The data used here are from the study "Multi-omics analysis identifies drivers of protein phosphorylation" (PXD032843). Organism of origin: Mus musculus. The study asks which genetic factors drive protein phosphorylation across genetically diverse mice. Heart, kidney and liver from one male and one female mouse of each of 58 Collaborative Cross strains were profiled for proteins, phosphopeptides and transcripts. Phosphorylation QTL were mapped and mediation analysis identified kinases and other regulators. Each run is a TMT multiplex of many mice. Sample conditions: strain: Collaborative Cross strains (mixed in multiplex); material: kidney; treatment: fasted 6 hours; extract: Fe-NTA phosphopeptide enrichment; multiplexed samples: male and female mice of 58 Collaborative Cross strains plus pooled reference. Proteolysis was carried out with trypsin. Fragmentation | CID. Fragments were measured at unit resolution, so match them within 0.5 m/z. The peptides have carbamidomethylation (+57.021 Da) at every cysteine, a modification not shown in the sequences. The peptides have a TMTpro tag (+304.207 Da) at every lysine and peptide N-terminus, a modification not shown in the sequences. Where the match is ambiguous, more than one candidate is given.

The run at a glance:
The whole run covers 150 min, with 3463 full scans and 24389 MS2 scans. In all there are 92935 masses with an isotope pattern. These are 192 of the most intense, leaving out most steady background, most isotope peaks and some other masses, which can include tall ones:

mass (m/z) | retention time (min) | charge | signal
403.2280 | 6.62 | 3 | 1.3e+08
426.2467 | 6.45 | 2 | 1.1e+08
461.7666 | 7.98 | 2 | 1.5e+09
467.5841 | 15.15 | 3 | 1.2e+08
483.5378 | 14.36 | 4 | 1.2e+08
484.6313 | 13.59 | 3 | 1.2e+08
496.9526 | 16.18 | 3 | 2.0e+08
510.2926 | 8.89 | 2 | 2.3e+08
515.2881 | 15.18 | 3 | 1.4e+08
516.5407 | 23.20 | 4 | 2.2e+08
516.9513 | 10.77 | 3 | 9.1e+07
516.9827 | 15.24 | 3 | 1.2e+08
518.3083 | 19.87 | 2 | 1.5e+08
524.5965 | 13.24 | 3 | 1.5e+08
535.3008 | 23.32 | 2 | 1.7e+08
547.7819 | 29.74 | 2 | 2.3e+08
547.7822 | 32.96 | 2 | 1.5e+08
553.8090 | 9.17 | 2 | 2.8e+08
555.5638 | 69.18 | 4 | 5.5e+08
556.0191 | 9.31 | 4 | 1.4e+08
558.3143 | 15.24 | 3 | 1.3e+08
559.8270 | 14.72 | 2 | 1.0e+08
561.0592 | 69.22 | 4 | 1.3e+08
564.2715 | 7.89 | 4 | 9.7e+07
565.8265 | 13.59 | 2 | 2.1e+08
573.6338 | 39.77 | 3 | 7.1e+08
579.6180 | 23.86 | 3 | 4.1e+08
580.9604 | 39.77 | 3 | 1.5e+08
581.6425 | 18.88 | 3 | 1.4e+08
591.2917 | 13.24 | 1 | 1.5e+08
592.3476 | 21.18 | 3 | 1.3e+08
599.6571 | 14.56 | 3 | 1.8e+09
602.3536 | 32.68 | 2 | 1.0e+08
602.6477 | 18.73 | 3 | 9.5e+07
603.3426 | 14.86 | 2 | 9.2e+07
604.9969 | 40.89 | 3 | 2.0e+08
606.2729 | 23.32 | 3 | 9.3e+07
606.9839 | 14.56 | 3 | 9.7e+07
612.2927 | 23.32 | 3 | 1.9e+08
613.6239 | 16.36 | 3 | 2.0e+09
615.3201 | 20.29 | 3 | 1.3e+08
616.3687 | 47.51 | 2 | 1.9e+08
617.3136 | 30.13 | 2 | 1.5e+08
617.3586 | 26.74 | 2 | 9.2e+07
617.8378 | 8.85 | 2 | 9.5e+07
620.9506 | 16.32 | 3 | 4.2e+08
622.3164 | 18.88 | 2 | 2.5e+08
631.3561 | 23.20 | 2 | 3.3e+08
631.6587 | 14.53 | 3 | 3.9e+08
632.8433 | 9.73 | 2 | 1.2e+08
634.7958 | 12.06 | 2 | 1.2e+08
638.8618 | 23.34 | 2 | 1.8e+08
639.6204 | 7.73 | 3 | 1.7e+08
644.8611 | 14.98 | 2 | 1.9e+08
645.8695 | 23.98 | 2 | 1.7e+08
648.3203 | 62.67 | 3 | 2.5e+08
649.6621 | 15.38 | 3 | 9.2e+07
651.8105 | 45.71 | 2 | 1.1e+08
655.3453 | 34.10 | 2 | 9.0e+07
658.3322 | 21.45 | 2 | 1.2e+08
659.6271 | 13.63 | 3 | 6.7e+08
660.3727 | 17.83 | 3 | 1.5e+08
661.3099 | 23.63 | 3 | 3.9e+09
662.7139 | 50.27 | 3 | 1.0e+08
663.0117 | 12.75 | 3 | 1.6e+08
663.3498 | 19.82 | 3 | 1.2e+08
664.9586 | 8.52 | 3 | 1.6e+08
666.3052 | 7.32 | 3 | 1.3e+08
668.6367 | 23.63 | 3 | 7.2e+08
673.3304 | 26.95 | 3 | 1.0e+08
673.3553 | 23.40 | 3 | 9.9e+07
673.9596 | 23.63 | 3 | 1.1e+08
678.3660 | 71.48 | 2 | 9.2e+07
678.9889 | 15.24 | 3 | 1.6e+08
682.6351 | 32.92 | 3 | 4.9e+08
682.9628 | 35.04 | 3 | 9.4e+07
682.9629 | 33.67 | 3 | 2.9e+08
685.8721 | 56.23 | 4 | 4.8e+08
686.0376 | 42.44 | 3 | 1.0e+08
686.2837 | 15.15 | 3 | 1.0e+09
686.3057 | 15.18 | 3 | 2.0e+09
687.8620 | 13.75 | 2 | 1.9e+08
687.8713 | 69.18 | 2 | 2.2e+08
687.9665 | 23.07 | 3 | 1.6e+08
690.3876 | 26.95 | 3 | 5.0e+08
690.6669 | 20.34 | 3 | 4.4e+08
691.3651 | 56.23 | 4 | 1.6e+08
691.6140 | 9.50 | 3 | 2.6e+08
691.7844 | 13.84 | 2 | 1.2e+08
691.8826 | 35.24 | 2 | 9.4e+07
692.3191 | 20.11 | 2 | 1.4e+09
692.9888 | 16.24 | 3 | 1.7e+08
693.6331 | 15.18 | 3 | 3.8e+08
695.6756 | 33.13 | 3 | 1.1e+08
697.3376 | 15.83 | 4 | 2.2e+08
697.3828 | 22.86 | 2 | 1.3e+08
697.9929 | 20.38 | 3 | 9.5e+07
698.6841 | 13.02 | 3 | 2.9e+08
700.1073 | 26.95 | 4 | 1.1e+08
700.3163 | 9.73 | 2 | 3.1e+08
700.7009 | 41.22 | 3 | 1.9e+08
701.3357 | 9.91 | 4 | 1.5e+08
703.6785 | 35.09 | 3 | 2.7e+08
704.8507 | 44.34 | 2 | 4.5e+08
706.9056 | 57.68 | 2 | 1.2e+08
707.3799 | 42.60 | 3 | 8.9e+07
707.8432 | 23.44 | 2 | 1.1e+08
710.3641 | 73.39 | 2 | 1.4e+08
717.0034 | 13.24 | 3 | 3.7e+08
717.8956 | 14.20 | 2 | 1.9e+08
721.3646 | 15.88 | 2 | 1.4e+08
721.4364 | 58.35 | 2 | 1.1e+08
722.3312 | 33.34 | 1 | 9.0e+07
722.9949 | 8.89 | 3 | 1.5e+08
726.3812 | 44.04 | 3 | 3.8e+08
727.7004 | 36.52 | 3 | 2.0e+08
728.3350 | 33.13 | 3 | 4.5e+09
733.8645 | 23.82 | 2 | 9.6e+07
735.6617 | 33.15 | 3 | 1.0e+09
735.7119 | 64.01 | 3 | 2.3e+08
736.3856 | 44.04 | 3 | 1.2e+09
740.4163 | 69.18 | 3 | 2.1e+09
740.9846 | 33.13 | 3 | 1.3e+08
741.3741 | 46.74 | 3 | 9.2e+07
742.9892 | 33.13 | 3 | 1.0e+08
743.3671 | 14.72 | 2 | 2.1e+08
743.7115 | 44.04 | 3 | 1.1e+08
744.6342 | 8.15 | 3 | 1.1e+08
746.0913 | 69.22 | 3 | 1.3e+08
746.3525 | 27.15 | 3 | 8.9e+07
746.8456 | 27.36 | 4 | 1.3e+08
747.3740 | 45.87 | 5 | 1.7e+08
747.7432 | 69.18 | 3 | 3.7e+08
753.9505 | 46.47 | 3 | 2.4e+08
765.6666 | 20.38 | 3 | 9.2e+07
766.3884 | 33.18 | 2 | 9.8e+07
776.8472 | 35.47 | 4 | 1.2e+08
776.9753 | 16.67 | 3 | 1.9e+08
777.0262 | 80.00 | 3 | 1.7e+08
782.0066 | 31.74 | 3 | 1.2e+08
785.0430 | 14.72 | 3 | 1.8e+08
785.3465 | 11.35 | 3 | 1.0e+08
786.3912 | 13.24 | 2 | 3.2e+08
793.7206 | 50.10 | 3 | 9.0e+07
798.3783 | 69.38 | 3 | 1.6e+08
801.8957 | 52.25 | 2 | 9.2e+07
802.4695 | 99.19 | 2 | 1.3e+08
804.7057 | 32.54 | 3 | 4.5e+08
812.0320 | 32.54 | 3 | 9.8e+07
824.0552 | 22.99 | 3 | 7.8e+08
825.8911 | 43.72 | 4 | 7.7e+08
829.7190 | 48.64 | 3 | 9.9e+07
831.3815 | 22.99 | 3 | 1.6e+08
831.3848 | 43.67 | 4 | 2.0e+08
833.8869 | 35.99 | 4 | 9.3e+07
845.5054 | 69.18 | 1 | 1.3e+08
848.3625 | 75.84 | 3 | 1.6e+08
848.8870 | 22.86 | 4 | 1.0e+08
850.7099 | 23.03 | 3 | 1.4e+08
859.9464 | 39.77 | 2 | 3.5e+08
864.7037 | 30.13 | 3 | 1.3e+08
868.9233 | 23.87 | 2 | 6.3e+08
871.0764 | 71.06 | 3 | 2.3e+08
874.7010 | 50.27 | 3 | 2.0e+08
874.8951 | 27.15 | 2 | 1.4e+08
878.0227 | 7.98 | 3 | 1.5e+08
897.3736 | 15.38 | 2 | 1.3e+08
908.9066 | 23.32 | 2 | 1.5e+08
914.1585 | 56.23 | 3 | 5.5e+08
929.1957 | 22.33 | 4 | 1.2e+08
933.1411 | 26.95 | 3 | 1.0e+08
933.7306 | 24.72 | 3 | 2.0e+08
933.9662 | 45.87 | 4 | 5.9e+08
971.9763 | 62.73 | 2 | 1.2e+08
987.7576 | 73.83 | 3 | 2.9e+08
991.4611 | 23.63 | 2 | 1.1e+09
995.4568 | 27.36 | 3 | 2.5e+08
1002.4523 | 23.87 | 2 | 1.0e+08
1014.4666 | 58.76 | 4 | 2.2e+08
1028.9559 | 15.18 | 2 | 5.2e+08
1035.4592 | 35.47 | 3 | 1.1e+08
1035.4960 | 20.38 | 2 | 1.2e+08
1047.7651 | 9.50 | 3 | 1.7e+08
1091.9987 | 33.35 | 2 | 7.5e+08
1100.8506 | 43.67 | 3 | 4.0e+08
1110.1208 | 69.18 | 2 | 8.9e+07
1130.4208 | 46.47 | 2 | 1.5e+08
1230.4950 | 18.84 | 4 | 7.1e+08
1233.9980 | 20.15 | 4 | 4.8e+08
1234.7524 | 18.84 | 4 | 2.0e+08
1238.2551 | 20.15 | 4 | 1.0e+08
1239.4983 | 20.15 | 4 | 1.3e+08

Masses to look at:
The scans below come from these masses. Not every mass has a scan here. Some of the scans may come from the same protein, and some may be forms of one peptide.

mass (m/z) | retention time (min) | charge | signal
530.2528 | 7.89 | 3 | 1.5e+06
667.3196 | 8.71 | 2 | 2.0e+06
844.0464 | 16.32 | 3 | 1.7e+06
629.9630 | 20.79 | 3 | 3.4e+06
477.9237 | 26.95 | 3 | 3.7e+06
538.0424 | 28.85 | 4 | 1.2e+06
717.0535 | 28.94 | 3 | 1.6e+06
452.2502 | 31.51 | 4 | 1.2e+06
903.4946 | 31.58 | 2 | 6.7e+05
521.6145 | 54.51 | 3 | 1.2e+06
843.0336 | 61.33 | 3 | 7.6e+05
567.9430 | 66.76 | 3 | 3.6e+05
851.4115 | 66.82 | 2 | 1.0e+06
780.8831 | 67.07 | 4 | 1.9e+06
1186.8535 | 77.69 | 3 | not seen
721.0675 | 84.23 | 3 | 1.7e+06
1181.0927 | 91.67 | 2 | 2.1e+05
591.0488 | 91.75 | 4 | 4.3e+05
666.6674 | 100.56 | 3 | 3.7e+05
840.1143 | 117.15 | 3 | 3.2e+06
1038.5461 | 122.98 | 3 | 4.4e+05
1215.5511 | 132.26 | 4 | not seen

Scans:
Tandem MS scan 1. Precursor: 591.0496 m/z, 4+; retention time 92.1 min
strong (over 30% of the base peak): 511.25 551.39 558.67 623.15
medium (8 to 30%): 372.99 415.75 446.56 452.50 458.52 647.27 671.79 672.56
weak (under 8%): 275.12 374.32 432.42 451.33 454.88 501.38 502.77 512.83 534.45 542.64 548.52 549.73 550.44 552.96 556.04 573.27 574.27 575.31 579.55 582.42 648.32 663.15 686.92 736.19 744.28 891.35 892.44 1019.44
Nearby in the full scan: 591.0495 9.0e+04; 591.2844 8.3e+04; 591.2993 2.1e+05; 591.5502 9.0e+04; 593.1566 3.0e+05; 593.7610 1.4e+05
Ions assigned:
mz,ion
372.99,b4++ or b7+++
415.75,y4++
446.56,b5++
451.33,y1
452.50,y6-H3PO4++
558.67,b7++
623.15,y8++
647.27,b3
648.32,b3 isotope
671.79,y9++ or b9-H2O++
686.92,y10-H3PO4++
744.28,b4
891.35,b5
892.44,b5 isotope
1019.44,b6
Suggested sequence: LNDPFQPFPGNDS[Phospho]PK
Confidence: confident
Source protein: Epidermal growth factor receptor substrate 15 (Eps15, P42567)

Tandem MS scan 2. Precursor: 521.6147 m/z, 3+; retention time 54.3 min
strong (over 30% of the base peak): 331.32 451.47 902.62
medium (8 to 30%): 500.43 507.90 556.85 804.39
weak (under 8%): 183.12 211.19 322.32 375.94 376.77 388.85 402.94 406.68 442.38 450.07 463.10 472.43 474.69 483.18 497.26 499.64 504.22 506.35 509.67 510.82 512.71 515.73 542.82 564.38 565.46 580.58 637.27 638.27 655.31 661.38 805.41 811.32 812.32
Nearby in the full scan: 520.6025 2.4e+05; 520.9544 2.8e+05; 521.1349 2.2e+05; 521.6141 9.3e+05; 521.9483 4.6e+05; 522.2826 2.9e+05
Ions assigned:
mz,ion
331.32,y3++
388.85,y4++
402.94,b5-H3PO4++
451.47,y1
500.43,b6++
507.90,b7-H3PO4++
556.85,b7++
661.38,y3
804.39,b5-H3PO4
805.41,b5-H3PO4 isotope
902.62,b5
Suggested sequence: LDSS[Phospho]DPLK
Confidence: tentative
Next best: LDS[Phospho]SDPLK (tentative)
Source protein: Epidermal growth factor receptor substrate 15 (Eps15, P42567)

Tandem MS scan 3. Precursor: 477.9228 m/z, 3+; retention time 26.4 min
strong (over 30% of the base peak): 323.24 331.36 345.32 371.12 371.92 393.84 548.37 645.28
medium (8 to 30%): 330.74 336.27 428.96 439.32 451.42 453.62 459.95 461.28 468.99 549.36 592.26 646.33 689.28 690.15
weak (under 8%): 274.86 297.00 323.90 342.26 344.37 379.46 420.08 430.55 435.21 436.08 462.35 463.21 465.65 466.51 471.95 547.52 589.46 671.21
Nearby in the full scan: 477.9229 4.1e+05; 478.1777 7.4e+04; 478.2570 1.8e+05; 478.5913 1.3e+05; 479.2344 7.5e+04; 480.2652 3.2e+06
Ions assigned:
mz,ion
323.24,y3++
345.32,b4-H3PO4++
371.92,y4++
393.84,b5-H3PO4++ or b4++
451.42,y1
548.37,y2
549.36,y2 isotope
592.26,b3-H3PO4
645.28,y3
646.33,y3 isotope
689.28,b4-H3PO4
690.15,b3
Suggested sequence: S[Phospho]MSPPPK
Confidence: tentative
Next best: SMS[Phospho]PPPK (tentative)
Source protein: Serine/arginine-rich splicing factor 6 (Srsf6, Q3TWW8)

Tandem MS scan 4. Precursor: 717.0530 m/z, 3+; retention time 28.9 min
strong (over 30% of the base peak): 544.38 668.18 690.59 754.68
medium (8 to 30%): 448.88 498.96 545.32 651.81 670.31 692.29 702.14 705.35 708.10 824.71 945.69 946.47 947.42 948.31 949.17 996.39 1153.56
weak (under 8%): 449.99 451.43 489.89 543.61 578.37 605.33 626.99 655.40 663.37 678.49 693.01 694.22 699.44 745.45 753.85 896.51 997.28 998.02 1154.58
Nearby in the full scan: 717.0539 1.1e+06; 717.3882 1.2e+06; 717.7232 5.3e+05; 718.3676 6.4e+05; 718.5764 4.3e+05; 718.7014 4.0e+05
Ions assigned:
mz,ion
448.88,y6++
451.43,y1
498.96,b6++
544.38,b3-H3PO4
545.32,b3-H3PO4 isotope
578.37,b8-H3PO4++
605.33,y3
626.99,b9-H3PO4++
655.40,y9++
702.14,y4
745.45,y11-H2O++
754.68,y11++
824.71,y13-H3PO4++
896.51,y6
996.39,b6
997.28,b6 isotope
1153.56,y8
1154.58,y8 isotope
Suggested sequence: VGT[Phospho]PTRPCPPPPGK
Confidence: fairly confident
Source protein: Epidermal growth factor receptor substrate 15 (Eps15, P42567)

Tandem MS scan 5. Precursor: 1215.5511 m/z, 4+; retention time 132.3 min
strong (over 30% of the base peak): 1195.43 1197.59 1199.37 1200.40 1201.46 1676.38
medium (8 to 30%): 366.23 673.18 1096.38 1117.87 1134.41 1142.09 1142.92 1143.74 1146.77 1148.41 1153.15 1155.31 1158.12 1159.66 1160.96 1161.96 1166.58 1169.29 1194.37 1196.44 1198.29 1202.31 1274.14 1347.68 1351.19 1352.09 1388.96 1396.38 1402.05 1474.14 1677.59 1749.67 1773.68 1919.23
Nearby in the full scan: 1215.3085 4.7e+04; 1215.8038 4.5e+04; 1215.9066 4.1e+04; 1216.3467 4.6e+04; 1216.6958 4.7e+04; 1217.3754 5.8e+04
Ions assigned: none made
Suggested sequence: no peptide assigned

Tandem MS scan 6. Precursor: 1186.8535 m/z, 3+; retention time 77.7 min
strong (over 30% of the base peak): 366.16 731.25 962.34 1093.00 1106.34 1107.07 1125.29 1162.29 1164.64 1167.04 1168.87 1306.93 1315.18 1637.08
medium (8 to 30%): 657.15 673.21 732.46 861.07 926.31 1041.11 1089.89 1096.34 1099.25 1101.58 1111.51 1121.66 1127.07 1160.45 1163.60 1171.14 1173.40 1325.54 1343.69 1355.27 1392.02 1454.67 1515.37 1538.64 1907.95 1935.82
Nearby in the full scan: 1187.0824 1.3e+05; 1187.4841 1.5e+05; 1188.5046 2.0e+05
Ions assigned:
mz,ion
861.07,b12++
926.31,b13++
962.34,b14++
1121.66,y9-H3PO4
1127.07,b17++
1173.40,y19-NH3++ or y19-H2O++
1325.54,b9
1355.27,b21-H2O++
1454.67,b22++
1538.64,y13-H3PO4
Suggested sequence: YGLLTNTEEHEEMASQDSEEET[Phospho]VFETR
Confidence: doubtful
Next best: YGLLTNTEEHEEMASQDS[Phospho]EEETVFETR (doubtful); YGLLTNTEEHEEMASQDSEEETVFET[Phospho]R (doubtful); YGLLTNTEEHEEMAS[Phospho]QDSEEETVFETR (doubtful)
Source protein: Protein FAM174C (Fam174c, Q9DAZ5)

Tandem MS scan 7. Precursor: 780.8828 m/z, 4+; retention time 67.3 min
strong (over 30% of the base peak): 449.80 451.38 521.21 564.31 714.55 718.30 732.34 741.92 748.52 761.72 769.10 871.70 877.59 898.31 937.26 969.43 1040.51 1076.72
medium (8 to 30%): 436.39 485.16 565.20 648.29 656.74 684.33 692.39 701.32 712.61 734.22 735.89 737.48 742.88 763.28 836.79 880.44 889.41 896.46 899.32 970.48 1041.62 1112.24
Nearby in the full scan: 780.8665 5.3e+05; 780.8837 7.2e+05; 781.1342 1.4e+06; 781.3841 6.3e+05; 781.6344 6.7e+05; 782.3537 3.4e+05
Ions assigned:
mz,ion
451.38,y1
877.59,y14++
880.44,b5-H2O
898.31,b5
899.32,b5 isotope
969.43,b6
970.48,b6 isotope
1076.72,y18++
1112.24,y19++
Suggested sequence: SS[Phospho]PEIAPSDVTDESEAVTVAGNEK
Confidence: leaning
Next best: S[Phospho]SPEIAPSDVTDESEAVTVAGNEK (doubtful)
Source protein: Epidermal growth factor receptor substrate 15 (Eps15, P42567)

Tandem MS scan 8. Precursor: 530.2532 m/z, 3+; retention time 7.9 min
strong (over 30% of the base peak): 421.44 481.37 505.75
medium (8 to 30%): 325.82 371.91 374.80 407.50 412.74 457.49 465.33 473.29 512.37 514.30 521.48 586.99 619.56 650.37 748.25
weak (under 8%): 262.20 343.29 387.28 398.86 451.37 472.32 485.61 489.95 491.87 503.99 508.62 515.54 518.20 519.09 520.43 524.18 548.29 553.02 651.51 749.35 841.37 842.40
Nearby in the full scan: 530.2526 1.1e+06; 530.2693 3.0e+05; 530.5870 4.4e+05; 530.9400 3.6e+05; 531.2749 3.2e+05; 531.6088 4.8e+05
Ions assigned:
mz,ion
325.82,y6-H3PO4++
343.29,b3++
371.91,b4++
374.80,y6++
387.28,y3
421.44,b5++
518.20,b7++
553.02,b8-H3PO4++
650.37,b9++ or y6-H3PO4
748.25,y6
841.37,b5
842.40,b5 isotope
Suggested sequence: EHNGVPPS[Phospho]PDR
Confidence: confident
Source protein: Keratinocyte differentiation factor 1 (Kdf1, A2A9F4) (or a close relative)

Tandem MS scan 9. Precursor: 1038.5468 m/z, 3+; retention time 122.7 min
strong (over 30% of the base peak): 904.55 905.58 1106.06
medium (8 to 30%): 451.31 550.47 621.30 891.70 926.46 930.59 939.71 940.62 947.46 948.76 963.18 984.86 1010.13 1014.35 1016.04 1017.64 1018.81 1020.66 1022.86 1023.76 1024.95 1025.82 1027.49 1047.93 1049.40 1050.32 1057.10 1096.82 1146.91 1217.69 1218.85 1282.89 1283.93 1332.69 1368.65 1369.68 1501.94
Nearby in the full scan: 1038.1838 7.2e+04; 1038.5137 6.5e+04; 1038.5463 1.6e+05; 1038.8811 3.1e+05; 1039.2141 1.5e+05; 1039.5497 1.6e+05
Ions assigned:
mz,ion
451.31,y1
550.47,y2
621.30,y3
904.55,y5
905.58,y5 isotope
947.46,b6-H3PO4
984.86,b16++
1017.64,y6
1027.49,b6-H2O
1049.40,b17++
1217.69,y8
1282.89,b21++ or y22-H3PO4++
1368.65,b9
1369.68,b9 isotope
Suggested sequence: FHDSSS[Phospho]PLLTSGPSVAELPWAVK
Confidence: tentative
Next best: FHDS[Phospho]SSPLLTSGPSVAELPWAVK (doubtful); FHDSS[Phospho]SPLLTSGPSVAELPWAVK (doubtful); FHDSSSPLLTS[Phospho]GPSVAELPWAVK (doubtful)
Source protein: Epidermal growth factor receptor substrate 15 (Eps15, P42567), if the peptide is right

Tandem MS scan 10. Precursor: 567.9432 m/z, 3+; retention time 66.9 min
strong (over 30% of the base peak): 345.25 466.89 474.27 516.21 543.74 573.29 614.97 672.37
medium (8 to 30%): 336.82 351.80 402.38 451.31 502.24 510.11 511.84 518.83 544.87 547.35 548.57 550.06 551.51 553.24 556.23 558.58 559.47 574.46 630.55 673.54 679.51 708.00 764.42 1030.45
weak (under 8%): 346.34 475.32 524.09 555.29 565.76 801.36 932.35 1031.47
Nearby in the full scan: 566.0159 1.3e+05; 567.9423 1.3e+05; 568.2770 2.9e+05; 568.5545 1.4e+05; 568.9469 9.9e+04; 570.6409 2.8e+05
Ions assigned:
mz,ion
336.82,y6++
345.25,y3
451.31,b4++
466.89,b5-H3PO4++
474.27,y4
475.32,y4 isotope
516.21,b5++ or b6-H3PO4++
555.29,y5-H2O
556.23,b6-H2O++ or y5-NH3
573.29,y5
574.46,y5 isotope
614.97,b7++
630.55,b8-H3PO4++
672.37,y6
673.54,y6 isotope
679.51,b8++
708.00,b9++
764.42,b10++
801.36,y7
932.35,b5-H3PO4
1030.45,b5
Suggested sequence: QDS[Phospho]WEVVEGLR
Confidence: confident
Source protein: Oxysterol-binding protein-related protein 3 (Osbpl3, Q9DBS9)

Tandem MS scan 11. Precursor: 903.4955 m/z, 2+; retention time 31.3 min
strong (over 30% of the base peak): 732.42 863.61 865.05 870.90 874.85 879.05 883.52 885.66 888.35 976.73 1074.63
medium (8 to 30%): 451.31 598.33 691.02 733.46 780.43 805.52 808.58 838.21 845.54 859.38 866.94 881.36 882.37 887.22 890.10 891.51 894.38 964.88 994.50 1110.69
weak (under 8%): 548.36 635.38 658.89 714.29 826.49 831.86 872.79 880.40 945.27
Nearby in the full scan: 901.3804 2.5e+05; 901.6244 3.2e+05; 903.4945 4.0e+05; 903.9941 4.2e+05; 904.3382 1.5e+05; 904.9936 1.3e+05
Ions assigned:
mz,ion
451.31,y1
598.33,b3-H3PO4
635.38,y3
658.89,y10-H3PO4++
714.29,y4-H2O
732.42,y4
733.46,y4 isotope
808.58,b5-H3PO4
888.35,b5-H2O
894.38,precursor-H2O++
976.73,b7-H3PO4
1074.63,b7
1110.69,y8
Suggested sequence: SHS[Phospho]PLPAPPSK
Confidence: fairly confident
Source protein: Serine/arginine-rich splicing factor 6 (Srsf6, Q3TWW8)

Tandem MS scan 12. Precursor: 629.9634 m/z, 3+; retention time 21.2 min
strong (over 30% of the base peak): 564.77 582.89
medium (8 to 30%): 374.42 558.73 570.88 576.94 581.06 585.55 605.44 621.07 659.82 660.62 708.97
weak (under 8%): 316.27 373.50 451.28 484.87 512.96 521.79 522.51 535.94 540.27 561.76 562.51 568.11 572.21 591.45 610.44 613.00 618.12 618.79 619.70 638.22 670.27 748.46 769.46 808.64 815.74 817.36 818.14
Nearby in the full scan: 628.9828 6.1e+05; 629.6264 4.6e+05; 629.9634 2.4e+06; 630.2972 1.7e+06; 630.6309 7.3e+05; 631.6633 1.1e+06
Ions assigned:
mz,ion
374.42,y4++
451.28,y1
Suggested sequence: ES[Phospho]SQS[Phospho]SAQPAK
Confidence: doubtful
Next best: ESS[Phospho]QSS[Phospho]AQPAK (doubtful); ESS[Phospho]QS[Phospho]SAQPAK (doubtful); ES[Phospho]SQSS[Phospho]AQPAK (doubtful)
Source protein: DNA/RNA-binding protein KIN17 (Kin, Q8K339), if the peptide is right

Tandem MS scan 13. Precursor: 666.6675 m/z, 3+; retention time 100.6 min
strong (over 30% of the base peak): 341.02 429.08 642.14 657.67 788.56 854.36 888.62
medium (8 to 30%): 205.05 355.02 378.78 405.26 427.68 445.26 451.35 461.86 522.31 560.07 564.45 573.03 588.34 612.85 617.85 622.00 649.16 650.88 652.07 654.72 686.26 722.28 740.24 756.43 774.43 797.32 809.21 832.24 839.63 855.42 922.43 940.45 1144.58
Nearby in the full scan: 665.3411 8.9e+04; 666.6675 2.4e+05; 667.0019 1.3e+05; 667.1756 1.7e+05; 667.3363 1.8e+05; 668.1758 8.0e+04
Ions assigned:
mz,ion
205.05,y1
405.26,y3
588.34,b3-H3PO4
686.26,b3
756.43,b5-H3PO4
788.56,b13-H2O++
797.32,b13++
854.36,b5
855.42,b5 isotope
888.62,b15-H2O++
1144.58,y11
Suggested sequence: TS[Phospho]LPAPGPNTSSVSLW
Confidence: tentative
Next best: T[Phospho]SLPAPGPNTSSVSLW (doubtful)
Source protein: Oxysterol-binding protein-related protein 3 (Osbpl3, Q9DBS9), if the peptide is right

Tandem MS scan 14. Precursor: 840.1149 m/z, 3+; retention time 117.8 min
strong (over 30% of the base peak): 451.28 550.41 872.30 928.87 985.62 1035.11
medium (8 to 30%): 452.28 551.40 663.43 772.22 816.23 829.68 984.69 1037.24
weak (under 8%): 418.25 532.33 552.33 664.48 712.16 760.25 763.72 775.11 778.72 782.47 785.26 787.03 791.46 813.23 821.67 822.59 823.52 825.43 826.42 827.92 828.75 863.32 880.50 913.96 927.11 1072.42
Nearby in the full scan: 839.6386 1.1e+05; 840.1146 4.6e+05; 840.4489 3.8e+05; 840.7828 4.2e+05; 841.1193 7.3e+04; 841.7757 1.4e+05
Ions assigned: none made
Suggested sequence: not identified

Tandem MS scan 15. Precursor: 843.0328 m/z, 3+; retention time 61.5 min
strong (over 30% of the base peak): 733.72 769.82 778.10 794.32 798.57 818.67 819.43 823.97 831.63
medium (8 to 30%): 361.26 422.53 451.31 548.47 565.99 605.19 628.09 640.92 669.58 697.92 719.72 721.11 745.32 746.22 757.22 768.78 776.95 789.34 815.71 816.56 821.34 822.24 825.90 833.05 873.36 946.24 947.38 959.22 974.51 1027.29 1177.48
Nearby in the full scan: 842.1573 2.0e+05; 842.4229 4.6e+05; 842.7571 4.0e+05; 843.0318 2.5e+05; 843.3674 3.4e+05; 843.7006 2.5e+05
Ions assigned:
mz,ion
361.26,y2
640.92,b7++
669.58,b8++
697.92,b9++
721.11,y5
733.72,b10++
757.22,b3
776.95,b11++ or y13-H2O++
1177.48,b17++
Suggested sequence: WHESIYCGGASSS[Phospho]TCVWR
Confidence: tentative
Next best: WHESIYCGGASS[Phospho]STCVWR (doubtful); WHESIYCGGAS[Phospho]SSTCVWR (doubtful); WHESIYCGGASSST[Phospho]CVWR (doubtful)
Source protein: Oxysterol-binding protein-related protein 3 (Osbpl3, Q9DBS9)

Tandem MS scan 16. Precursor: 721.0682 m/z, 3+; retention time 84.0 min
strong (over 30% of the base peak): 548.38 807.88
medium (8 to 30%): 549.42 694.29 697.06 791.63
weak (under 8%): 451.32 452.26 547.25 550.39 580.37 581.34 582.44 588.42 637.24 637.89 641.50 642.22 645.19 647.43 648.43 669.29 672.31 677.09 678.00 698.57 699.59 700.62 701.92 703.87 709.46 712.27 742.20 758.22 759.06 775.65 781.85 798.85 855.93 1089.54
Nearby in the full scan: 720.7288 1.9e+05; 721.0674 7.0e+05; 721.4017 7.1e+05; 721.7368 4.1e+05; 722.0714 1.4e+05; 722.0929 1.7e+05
Ions assigned:
mz,ion
451.32,y1
452.26,y1 isotope
548.38,y2
549.42,y2 isotope
588.42,b9-H3PO4++
637.24,b9++
647.43,y3
648.43,y3 isotope
678.00,y10++
694.29,b10++
709.46,b4-H3PO4
775.65,y4
807.88,b12++
Suggested sequence: TYS[Phospho]APAINAIQVPK
Confidence: leaning
Next best: T[Phospho]YSAPAINAIQVPK (doubtful)
Source protein: Oxysterol-binding protein-related protein 3 (Osbpl3, Q9DBS9)

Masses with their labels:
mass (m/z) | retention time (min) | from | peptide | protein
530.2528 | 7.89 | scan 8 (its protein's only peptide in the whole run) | EHNGVPPS[Phospho]PDR | Kdf1 (or a close relative) (rests on one peptide)
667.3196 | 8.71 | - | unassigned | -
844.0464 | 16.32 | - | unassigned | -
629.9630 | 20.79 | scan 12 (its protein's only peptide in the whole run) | ES[Phospho]SQS[Phospho]SAQPAK (only a guess) | Kin, if the peptide is right (rests on one peptide)
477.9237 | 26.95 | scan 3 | S[Phospho]MSPPPK (site uncertain) | Srsf6
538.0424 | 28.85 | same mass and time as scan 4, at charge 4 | VGT[Phospho]PTRPCPPPPGK | Eps15
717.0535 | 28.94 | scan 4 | VGT[Phospho]PTRPCPPPPGK | Eps15
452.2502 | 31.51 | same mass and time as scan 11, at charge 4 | SHS[Phospho]PLPAPPSK | Srsf6
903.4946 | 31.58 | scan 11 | SHS[Phospho]PLPAPPSK | Srsf6
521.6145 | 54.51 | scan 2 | LDSS[Phospho]DPLK (site uncertain) | Eps15
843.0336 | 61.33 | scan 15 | WHESIYCGGASSS[Phospho]TCVWR (site uncertain) | Osbpl3
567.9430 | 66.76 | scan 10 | QDS[Phospho]WEVVEGLR | Osbpl3
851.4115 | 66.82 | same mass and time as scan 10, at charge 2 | QDS[Phospho]WEVVEGLR | Osbpl3
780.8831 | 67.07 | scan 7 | SS[Phospho]PEIAPSDVTDESEAVTVAGNEK (site uncertain) | Eps15
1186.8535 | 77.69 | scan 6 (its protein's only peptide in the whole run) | YGLLTNTEEHEEMASQDSEEET[Phospho]VFETR (site uncertain) | Fam174c (rests on one peptide)
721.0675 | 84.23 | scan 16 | TYS[Phospho]APAINAIQVPK (site uncertain) | Osbpl3
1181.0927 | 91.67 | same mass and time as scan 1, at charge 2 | LNDPFQPFPGNDS[Phospho]PK | Eps15
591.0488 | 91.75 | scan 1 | LNDPFQPFPGNDS[Phospho]PK | Eps15
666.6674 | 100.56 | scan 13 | TS[Phospho]LPAPGPNTSSVSLW (only a guess) | Osbpl3, if the peptide is right
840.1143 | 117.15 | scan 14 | unassigned | -
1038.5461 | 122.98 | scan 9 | FHDSSS[Phospho]PLLTSGPSVAELPWAVK (only a guess) | Eps15, if the peptide is right
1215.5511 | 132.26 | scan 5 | unassigned | -

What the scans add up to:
- Scans 1, 2, 4 and 7: 4 peptides of Epidermal growth factor receptor substrate 15 (Eps15, P42567). These scans cover residues 561-584, 777-790 and 796-818 of its 897 residues. Scan 9 may belong here too.
- Scans 3 and 11: 2 peptides of Serine/arginine-rich splicing factor 6 (Srsf6, Q3TWW8). These scans cover residues 301-311 and 314-320 of its 339 residues.
- Scans 10, 15 and 16: 3 peptides of Oxysterol-binding protein-related protein 3 (Osbpl3, Q9DBS9). These scans cover residues 31-41, 248-261 and 722-739 of its 855 residues. Scan 13 may belong here too.